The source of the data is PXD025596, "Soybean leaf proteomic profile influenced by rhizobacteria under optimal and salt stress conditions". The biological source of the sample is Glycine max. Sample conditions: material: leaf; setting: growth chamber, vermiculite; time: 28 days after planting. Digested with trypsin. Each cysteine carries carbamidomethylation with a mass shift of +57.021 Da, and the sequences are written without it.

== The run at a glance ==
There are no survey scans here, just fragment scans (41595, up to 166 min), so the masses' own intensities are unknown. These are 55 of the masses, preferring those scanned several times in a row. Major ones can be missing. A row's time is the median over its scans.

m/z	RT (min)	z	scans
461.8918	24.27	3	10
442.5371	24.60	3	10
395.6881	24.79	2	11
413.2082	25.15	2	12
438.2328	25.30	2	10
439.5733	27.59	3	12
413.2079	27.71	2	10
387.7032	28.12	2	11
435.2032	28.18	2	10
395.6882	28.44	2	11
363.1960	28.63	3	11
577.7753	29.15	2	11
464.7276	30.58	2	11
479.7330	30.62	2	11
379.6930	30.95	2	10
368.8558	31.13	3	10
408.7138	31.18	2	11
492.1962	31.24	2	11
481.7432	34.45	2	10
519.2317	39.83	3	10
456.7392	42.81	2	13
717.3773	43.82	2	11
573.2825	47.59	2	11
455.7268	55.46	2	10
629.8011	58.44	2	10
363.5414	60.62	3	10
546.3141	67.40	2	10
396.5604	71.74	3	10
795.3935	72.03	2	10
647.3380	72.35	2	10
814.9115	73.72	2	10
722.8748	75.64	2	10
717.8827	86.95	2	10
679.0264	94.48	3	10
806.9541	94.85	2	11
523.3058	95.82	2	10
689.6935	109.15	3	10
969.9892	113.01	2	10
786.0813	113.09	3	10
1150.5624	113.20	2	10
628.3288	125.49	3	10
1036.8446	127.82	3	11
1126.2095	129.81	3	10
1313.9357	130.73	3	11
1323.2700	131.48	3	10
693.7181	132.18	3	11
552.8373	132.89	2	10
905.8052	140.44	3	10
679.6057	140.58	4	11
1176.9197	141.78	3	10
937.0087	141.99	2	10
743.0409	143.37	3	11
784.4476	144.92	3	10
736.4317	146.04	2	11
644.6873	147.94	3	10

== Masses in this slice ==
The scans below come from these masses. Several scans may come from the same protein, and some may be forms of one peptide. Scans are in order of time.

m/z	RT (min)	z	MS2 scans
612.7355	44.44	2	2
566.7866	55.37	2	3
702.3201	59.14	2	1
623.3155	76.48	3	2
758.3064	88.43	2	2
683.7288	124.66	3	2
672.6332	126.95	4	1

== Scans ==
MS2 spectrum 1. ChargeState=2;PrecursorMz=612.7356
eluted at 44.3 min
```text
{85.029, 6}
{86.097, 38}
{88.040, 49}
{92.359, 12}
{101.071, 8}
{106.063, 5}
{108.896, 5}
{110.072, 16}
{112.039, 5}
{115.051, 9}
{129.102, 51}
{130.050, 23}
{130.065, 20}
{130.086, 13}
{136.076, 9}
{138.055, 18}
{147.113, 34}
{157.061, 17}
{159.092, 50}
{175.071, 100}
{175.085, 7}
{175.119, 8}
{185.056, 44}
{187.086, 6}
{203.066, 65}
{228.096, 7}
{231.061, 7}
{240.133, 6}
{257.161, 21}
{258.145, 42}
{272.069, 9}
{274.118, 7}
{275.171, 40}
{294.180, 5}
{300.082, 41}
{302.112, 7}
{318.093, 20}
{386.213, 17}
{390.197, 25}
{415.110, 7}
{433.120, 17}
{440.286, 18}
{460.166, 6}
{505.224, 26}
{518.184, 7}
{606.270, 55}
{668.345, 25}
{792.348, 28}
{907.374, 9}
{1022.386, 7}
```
Assigned peaks: 147.113 is y1 +K; 275.171 is y2 +Q; 390.197 is y3 +D; 505.224 is y4 +D; 606.270 is y5 +T; 792.348 is y6 +W; 907.374 is y7 +D; 203.066 is b2 +DS; 318.093 is b3 +D; 433.120 is b4 +D; 129.102 is y1-H2O; 130.086 is y1-NH3; 257.161 is y2-H2O; 258.145 is y2-NH3; 185.056 is b2-H2O; 300.082 is b3-H2O; 415.110 is b4-H2O; 88.040 is a1; 175.071 is a2; 231.061 is int. DD; 274.118 is int. DW-CO; 302.112 is int. DW; 460.166 is int. TDDQ; 518.184 is int. DDWT; 101.071 is imm. Q; 159.092 is imm. W
Top candidate: DSDDWTDDQK (99%)
Protein: Lipoxygenase (LOC100802459, I1KH70)

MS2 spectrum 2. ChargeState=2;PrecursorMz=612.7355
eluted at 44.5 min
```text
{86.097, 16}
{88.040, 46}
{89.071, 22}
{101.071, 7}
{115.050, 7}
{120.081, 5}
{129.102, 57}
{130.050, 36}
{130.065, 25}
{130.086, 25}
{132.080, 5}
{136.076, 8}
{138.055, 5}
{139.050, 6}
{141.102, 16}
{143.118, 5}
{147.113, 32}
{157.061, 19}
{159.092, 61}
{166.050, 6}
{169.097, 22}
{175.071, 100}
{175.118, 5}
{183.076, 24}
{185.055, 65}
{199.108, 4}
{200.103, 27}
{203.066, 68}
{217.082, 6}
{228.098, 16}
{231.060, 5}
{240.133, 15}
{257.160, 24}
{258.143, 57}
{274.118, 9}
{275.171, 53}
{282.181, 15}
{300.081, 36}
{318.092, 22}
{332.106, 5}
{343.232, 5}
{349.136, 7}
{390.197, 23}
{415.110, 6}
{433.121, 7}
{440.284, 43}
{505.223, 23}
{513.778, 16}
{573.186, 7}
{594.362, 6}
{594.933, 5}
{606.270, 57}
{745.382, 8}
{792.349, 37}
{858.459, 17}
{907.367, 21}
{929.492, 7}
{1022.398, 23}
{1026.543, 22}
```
Same precursor as scan 1 and at about the same time. Recurring here: scan 1's b4, y1, y2, y3, y4, y5, y6 and y7.
Assigned peaks: 147.113 is y1 +K; 275.171 is y2 +Q; 390.197 is y3 +D; 505.223 is y4 +D; 606.270 is y5 +T; 792.349 is y6 +W; 907.367 is y7 +D; 1022.398 is y8 +D; 203.066 is b2 +DS; 318.092 is b3 +D; 433.121 is b4 +D; 129.102 is y1-H2O; 130.086 is y1-NH3; 257.160 is y2-H2O; 258.143 is y2-NH3; 185.055 is b2-H2O; 300.081 is b3-H2O; 415.110 is b4-H2O; 88.040 is a1; 175.071 is a2; 217.082 is int. TD; 231.060 is int. DD; 332.106 is int. TDD; 101.071 is imm. Q; 159.092 is imm. W
Top candidate: DSDDWTDDQK (99%)
Protein: Lipoxygenase (LOC100802459, I1KH70)

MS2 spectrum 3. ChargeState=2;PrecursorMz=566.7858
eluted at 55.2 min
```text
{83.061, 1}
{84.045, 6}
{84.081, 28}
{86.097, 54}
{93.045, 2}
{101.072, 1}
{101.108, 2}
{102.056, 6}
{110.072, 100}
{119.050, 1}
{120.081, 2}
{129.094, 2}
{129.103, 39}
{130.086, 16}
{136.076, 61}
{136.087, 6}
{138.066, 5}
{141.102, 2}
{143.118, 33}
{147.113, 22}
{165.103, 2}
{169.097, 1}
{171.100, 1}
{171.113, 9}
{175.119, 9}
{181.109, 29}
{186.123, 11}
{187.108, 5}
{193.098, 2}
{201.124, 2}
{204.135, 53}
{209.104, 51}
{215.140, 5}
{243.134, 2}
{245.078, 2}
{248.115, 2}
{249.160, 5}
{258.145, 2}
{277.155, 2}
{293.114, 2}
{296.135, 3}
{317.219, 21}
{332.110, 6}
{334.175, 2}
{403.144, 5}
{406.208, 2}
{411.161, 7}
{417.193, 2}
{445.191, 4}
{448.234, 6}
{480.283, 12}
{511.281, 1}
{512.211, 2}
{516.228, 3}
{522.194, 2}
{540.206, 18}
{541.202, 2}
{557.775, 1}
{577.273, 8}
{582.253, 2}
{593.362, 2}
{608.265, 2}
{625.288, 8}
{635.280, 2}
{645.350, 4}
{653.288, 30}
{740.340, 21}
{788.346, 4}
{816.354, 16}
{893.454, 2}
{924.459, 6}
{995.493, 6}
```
Assigned peaks: 147.113 is y1 +K; 204.135 is y2 +G; 317.219 is y3 +L; 480.283 is y4 +Y; 593.362 is y5 +I; 924.459 is y8 +SDE; 995.493 is y9 +A; 209.104 is b2 +HA; 296.135 is b3 +S; 411.161 is b4 +D; 540.206 is b5 +E; 653.288 is b6 +I; 816.354 is b7 +Y; 129.103 is y1-H2O; 130.086 is y1-NH3; 186.123 is y2-H2O; 187.108 is y2-NH3; 522.194 is b5-H2O; 635.280 is b6-H2O; 181.109 is a2; 512.211 is a5; 557.775 is precursor-H2O²⁺; 143.118 is int. LG-CO; 171.113 is int. LG; 215.140 is int. EI-CO; 243.134 is int. EI; 245.078 is int. DE; 249.160 is int. IY-CO; 277.155 is int. IY; 332.110 is int. SDE; 334.175 is int. YLG; 403.144 is int. ASDE; 445.191 is int. SDEI; 84.045 is imm. E-H2O; 84.081 is imm. K-NH3; 86.097 is imm. L/I; 101.108 is imm. K; 102.056 is imm. E; 110.072 is imm. H; 136.076 is imm. Y
Top candidate: HASDEIYLGK (99%)
Protein: Lipoxygenase (LOC100802459, I1KH70)

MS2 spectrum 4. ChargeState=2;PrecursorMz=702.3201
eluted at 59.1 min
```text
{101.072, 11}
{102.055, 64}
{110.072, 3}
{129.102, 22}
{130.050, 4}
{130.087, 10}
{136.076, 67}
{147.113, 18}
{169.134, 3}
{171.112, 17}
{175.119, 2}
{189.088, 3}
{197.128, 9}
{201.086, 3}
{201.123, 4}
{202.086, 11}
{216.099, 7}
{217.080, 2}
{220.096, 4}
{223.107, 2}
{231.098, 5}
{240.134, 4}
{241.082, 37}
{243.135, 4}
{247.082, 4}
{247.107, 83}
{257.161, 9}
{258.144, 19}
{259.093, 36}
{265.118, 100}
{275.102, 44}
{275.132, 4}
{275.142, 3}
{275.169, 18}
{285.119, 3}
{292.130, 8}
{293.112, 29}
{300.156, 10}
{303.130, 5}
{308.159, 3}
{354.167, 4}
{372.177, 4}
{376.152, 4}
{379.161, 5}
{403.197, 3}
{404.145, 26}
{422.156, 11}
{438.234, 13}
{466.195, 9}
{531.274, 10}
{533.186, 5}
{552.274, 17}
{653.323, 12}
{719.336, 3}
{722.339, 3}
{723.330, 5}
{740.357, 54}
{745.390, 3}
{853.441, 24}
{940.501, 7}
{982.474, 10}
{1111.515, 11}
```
Assigned peaks: 147.113 is y1 +K; 275.169 is y2 +Q; 438.234 is y3 +Y; 552.274 is y4 +N; 653.323 is y5 +T; 740.357 is y6 +S; 853.441 is y7 +L; 982.474 is y8 +E; 1111.515 is y9 +E; 293.112 is b2 +EY; 422.156 is b3 +E; 129.102 is y1-H2O; 130.087 is y1-NH3; 257.161 is y2-H2O; 258.144 is y2-NH3; 722.339 is y6-H2O; 723.330 is y6-NH3; 275.102 is b2-H2O; 404.145 is b3-H2O; 533.186 is b4-H2O; 102.055 is a1; 265.118 is a2; 189.088 is int. ST; 201.123 is int. LS; 216.099 is int. TN; 231.098 is int. EE-CO; 241.082 is int. EE-H2O; 243.135 is int. EL; 259.093 is int. EE; 285.119 is int. STN-H2O; 292.130 is int. YQ; 303.130 is int. STN; 354.167 is int. EEL-H2O; 372.177 is int. EEL; 379.161 is int. TNY; 466.195 is int. STNY; 101.072 is imm. Q; 136.076 is imm. Y
Top candidate: EYEELSTNYQK (99%)
Protein: Lipoxygenase (LOC100802459, I1KH70)

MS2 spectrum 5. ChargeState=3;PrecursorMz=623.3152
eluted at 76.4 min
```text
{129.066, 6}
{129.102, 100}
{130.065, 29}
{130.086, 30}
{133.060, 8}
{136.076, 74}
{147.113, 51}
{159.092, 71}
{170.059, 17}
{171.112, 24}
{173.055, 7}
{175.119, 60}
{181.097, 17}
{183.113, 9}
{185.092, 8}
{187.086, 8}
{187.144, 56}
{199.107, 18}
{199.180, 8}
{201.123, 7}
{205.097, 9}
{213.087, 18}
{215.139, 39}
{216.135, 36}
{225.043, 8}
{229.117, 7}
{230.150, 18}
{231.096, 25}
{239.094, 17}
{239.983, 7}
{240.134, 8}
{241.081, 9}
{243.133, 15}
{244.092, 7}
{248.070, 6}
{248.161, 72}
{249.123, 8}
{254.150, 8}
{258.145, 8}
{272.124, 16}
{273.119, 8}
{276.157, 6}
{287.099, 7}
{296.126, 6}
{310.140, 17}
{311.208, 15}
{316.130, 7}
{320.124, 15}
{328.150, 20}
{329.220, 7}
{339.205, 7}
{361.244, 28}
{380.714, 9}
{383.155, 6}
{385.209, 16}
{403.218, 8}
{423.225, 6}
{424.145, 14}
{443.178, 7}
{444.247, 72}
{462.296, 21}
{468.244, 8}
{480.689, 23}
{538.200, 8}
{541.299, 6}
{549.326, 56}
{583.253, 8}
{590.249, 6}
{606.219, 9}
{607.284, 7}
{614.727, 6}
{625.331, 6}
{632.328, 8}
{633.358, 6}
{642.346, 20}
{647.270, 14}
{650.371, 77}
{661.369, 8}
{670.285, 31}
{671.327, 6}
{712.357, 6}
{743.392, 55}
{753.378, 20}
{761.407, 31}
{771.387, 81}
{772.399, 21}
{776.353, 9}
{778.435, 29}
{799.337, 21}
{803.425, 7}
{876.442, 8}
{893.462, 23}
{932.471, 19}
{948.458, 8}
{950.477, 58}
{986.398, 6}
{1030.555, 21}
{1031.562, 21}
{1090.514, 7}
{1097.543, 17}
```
Assigned peaks: 147.113 is y1 +K; 248.161 is y2 +T; 361.244 is y3 +I; 462.296 is y4 +T; 549.326 is y5 +S; 650.371 is y6 +T; 778.435 is y7 +Q; 893.462 is y8 +D; 950.477 is y9 +G; 1097.543 is y10 +F; 216.135 is b2 +SK; 329.220 is b3 +L; 444.247 is b4 +D; 541.299 is b5 +P; 642.346 is b6 +T; 771.387 is b7 +E; 1090.514 is b10 +FGD; 129.102 is y1-H2O; 130.086 is y1-NH3; 230.150 is y2-H2O; 633.358 is y6-NH3; 761.407 is y7-NH3; 380.714 is y7-H2O²⁺; 876.442 is y8-NH3; 932.471 is y9-H2O; 199.107 is b2-NH3; 311.208 is b3-H2O; 625.331 is b6-NH3; 753.378 is b7-H2O; 743.392 is a7; 173.055 is int. GD; 185.092 is int. DP-CO; 187.144 is int. TI-CO; 201.123 is int. LD-CO; 205.097 is int. FG; 213.087 is int. DP; 215.139 is int. TI; 229.117 is int. LD; 231.096 is int. TE; 244.092 is int. DQ; 310.140 is int. PTE-H2O; 320.124 is int. FGD; 328.150 is int. PTE; 403.218 is int. TSTI; 443.178 is int. DPTE; 647.270 is int. PTEFGD
Top candidate: SKLDPTEFGDQTSTITK (99%)
Protein: Lipoxygenase (LOC100802459, I1KH70)

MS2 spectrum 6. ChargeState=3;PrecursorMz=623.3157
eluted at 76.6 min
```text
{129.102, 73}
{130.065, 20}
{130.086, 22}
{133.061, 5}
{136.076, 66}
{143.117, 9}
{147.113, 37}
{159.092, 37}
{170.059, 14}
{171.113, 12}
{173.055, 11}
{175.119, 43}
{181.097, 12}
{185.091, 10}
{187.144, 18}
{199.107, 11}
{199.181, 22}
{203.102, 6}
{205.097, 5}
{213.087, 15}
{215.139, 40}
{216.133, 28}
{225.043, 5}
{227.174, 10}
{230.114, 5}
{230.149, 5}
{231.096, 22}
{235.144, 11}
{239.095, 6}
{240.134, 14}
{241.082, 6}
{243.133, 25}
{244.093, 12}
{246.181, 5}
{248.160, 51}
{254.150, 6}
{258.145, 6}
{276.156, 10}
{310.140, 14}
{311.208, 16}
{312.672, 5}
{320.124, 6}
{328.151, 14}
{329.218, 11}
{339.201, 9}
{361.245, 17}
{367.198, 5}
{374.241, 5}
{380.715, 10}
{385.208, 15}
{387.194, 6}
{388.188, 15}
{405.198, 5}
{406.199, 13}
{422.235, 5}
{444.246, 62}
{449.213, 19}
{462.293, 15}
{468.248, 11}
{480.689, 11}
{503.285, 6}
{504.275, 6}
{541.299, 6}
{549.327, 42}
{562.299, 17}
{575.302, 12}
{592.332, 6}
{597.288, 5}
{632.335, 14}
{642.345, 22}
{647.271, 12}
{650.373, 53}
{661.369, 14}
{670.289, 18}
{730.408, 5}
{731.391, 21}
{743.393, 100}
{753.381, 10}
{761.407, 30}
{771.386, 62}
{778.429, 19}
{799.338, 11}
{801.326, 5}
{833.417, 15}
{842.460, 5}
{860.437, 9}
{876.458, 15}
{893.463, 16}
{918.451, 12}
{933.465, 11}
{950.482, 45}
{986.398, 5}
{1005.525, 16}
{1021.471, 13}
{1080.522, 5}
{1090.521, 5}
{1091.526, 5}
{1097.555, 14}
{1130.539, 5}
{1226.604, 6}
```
The same precursor as scan 5 and at about the same time. The peaks in common include that scan's y3, y4, y5, y6, y7, y8, y9 and y10.
Assigned peaks: 147.113 is y1 +K; 248.160 is y2 +T; 361.245 is y3 +I; 462.293 is y4 +T; 549.327 is y5 +S; 650.373 is y6 +T; 778.429 is y7 +Q; 893.463 is y8 +D; 950.482 is y9 +G; 1097.555 is y10 +F; 1226.604 is y11 +E; 216.133 is b2 +SK; 329.218 is b3 +L; 444.246 is b4 +D; 541.299 is b5 +P; 642.345 is b6 +T; 771.386 is b7 +E; 918.451 is b8 +F; 1090.521 is b10 +GD; 129.102 is y1-H2O; 130.086 is y1-NH3; 230.149 is y2-H2O; 761.407 is y7-NH3; 380.715 is y7-H2O²⁺; 933.465 is y9-NH3; 1080.522 is y10-NH3; 199.107 is b2-NH3; 311.208 is b3-H2O; 312.672 is b6-H2O²⁺; 753.381 is b7-H2O; 743.393 is a7; 310.140 is int. PTE-H2O; 320.124 is int. FGD; 328.151 is int. PTE; 647.271 is int. PTEFGD; 1091.526 is b10 iso1
Top candidate: SKLDPTEFGDQTSTITK (99%)
Protein: Lipoxygenase (LOC100802459, I1KH70)

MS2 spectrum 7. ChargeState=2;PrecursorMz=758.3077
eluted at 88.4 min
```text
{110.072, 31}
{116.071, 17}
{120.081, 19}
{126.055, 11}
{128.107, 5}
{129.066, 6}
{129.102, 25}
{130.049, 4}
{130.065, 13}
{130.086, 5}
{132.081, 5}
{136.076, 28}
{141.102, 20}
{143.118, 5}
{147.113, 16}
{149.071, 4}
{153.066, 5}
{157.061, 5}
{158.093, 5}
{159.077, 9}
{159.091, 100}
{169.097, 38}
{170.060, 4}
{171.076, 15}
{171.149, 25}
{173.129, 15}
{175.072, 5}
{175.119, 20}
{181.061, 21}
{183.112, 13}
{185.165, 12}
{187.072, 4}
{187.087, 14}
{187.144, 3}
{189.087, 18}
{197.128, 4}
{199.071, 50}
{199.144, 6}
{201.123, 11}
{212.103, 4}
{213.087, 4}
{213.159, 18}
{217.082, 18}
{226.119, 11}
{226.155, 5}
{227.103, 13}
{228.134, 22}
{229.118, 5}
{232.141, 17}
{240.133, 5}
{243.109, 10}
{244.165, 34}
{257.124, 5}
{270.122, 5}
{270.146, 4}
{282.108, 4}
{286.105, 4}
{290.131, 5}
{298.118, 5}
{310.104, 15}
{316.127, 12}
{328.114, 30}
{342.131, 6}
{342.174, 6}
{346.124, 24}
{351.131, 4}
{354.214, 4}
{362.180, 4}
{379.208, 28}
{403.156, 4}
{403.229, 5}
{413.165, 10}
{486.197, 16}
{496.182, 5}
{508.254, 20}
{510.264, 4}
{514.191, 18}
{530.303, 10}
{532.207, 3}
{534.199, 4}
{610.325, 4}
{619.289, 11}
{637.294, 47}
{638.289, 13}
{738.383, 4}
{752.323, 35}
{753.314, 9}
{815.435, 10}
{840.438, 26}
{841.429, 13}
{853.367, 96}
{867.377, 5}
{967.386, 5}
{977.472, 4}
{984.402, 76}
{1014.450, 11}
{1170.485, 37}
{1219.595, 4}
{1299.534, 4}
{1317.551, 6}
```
Assigned peaks: 175.119 is y1 +R; 232.141 is y2 +G; 379.208 is y3 +F; 508.254 is y4 +E; 637.294 is y5 +E; 752.323 is y6 +D; 853.367 is y7 +T; 984.402 is y8 +M; 1170.485 is y9 +W; 1299.534 is y10 +E; 217.082 is b2 +ES; 346.124 is b3 +E; 532.207 is b4 +W; 158.093 is y1-NH3; 362.180 is y3-NH3; 619.289 is y5-H2O; 967.386 is y8-NH3; 199.071 is b2-H2O; 328.114 is b3-H2O; 514.191 is b4-H2O; 189.087 is a2; 298.118 is int. EW-H2O; 316.127 is int. EW; 534.199 is int. SEWM; 120.081 is imm. F; 159.091 is imm. W
Top candidate: ESEWMTDEEFGR (99%)
Protein: Lipoxygenase (LOC100802459, I1KH70)

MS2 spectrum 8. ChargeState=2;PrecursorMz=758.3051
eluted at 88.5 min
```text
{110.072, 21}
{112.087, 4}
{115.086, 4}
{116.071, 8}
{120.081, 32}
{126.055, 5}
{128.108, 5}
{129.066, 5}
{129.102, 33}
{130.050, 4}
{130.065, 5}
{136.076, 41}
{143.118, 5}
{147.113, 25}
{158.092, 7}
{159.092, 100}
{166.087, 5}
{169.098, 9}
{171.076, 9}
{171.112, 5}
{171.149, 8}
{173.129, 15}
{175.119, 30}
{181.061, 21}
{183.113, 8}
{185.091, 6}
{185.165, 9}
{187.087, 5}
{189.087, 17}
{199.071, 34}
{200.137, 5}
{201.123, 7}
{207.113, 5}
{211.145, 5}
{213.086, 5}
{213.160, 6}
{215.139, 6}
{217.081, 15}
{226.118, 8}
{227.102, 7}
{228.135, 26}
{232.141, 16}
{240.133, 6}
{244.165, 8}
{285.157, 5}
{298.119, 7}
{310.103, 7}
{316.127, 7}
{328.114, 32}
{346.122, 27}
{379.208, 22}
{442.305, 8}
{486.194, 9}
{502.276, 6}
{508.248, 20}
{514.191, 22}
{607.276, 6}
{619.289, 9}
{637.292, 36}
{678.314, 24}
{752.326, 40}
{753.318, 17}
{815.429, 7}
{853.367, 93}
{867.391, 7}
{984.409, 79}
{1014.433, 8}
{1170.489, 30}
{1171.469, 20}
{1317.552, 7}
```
The same precursor as scan 7 and at about the same time. Recurring here: scan 7's y2, y3, y4, y5, y6, y7, y8 and y9.
Assigned peaks: 175.119 is y1 +R; 232.141 is y2 +G; 379.208 is y3 +F; 508.248 is y4 +E; 637.292 is y5 +E; 752.326 is y6 +D; 853.367 is y7 +T; 984.409 is y8 +M; 1170.489 is y9 +W; 217.081 is b2 +ES; 346.122 is b3 +E; 158.092 is y1-NH3; 619.289 is y5-H2O; 199.071 is b2-H2O; 328.114 is b3-H2O; 514.191 is b4-H2O; 189.087 is a2; 298.119 is int. EW-H2O; 316.127 is int. EW; 112.087 is imm. R-NH3; 120.081 is imm. F; 159.092 is imm. W
Top candidate: ESEWMTDEEFGR (99%)
Protein: Lipoxygenase (LOC100802459, I1KH70)

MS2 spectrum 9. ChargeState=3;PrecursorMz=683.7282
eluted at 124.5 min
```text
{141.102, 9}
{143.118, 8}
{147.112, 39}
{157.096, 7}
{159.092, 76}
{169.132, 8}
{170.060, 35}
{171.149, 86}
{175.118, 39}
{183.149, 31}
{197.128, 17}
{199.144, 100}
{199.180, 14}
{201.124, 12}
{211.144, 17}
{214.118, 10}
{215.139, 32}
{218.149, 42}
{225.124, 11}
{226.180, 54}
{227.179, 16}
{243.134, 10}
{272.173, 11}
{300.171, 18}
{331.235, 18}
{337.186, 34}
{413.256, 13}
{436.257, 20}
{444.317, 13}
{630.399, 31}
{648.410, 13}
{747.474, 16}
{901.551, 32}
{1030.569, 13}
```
Assigned peaks: 147.112 is y1 +K; 218.149 is y2 +A; 331.235 is y3 +I; 444.317 is y4 +L; 630.399 is y5 +W; 901.551 is y8 +GTI; 199.144 is b2 +VV; 648.410 is b7; 747.474 is b8 +V; 201.124 is y2-NH3; 171.149 is a2; 183.149 is int. LP-CO; 197.128 is int. TI-H2O; 211.144 is int. LP; 214.118 is int. VN; 215.139 is int. TI; 272.173 is int. IW-CO; 300.171 is int. IW; 337.186 is int. PPAA; 413.256 is int. IWL; 436.257 is int. PPAAV; 159.092 is imm. W
Top candidate: VVLPPAAVNSAEGTIWLIAK (90%)
Protein: Lipoxygenase (LOC100802459, I1KH70)

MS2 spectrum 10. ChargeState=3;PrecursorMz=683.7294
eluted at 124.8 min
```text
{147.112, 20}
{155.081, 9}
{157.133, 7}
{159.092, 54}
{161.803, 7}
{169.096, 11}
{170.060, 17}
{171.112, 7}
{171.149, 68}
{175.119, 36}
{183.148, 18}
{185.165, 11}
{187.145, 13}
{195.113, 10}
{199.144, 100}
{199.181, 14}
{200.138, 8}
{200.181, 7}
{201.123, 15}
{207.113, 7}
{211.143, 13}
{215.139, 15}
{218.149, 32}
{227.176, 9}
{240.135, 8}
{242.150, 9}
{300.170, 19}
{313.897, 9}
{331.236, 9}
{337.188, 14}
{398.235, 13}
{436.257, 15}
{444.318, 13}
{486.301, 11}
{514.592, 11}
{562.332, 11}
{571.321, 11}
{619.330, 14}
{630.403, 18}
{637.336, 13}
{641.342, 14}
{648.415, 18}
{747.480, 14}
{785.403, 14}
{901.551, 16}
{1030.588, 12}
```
The same precursor as scan 9 and at about the same time. The peaks in common include that scan's b7, b8, y1, y2, y3, y4, y5 and y8.
Assigned peaks: 147.112 is y1 +K; 218.149 is y2 +A; 331.236 is y3 +I; 444.318 is y4 +L; 630.403 is y5 +W; 901.551 is y8 +GTI; 1030.588 is y9 +E; 199.144 is b2 +VV; 648.415 is b7; 747.480 is b8 +V; 200.138 is y2-H2O; 201.123 is y2-NH3; 171.149 is a2; 169.096 is int. PA; 171.112 is int. AV; 183.148 is int. LP-CO; 187.145 is int. TI-CO; 195.113 is int. PP; 199.181 is int. LI-CO; 211.143 is int. LP; 215.139 is int. TI; 227.176 is int. LI; 240.135 is int. PAA; 242.150 is int. AAV; 300.170 is int. IW; 337.188 is int. PPAA; 436.257 is int. PPAAV; 159.092 is imm. W
Top candidate: VVLPPAAVNSAEGTIWLIAK (99%)
Protein: Lipoxygenase (LOC100802459, I1KH70)

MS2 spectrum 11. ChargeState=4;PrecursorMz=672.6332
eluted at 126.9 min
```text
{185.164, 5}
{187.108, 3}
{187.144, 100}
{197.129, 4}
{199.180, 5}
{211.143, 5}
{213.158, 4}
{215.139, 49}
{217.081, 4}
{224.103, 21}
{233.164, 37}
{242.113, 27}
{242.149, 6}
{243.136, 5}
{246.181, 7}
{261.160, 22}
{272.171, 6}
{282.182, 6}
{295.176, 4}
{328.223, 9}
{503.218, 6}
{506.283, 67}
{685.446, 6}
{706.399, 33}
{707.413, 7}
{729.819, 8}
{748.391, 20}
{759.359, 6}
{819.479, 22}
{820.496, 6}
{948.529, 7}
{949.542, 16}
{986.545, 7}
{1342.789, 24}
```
Assigned peaks: 272.171 is y2 +PR; 506.283 is y4 +PH; 706.399 is y6 +SL; 819.479 is y7 +L; 948.529 is y8 +E; 1342.789 is y12; 986.545 is y18²⁺; 215.139 is b2 +TI; 328.223 is b3 +L; 197.129 is b2-H2O; 187.144 is a2; 211.143 is int. PL; 233.164 is int. LF-CO; 242.149 is int. LQ; 243.136 is int. IE; 261.160 is int. LF; 282.182 is int. PLA
Top candidate: TILFLQDDGTLKPLAIELSLPHPR (90%)
Protein: Lipoxygenase (LOC100802459, I1KH70)

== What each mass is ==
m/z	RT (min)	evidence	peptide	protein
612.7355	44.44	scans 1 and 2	DSDDWTDDQK	Lipoxygenase (I1KH70)
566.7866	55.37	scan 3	HASDEIYLGK	Lipoxygenase (I1KH70)
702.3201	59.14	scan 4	EYEELSTNYQK	Lipoxygenase (I1KH70)
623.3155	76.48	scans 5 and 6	SKLDPTEFGDQTSTITK	Lipoxygenase (I1KH70)
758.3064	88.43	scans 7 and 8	ESEWMTDEEFGR	Lipoxygenase (I1KH70)
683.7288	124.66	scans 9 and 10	VVLPPAAVNSAEGTIWLIAK	Lipoxygenase (I1KH70)
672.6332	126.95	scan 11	TILFLQDDGTLKPLAIELSLPHPR	Lipoxygenase (I1KH70)

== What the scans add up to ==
- Scans 1, 2, 3, 4, 5, 6, 7, 8, 9, 10 and 11: 7 peptides of Lipoxygenase (LOC100802459, I1KH70). These scans cover residues 363-374, 395-411, 461-484, 494-513, 752-762, 787-796 and 798-807 of its 868 residues.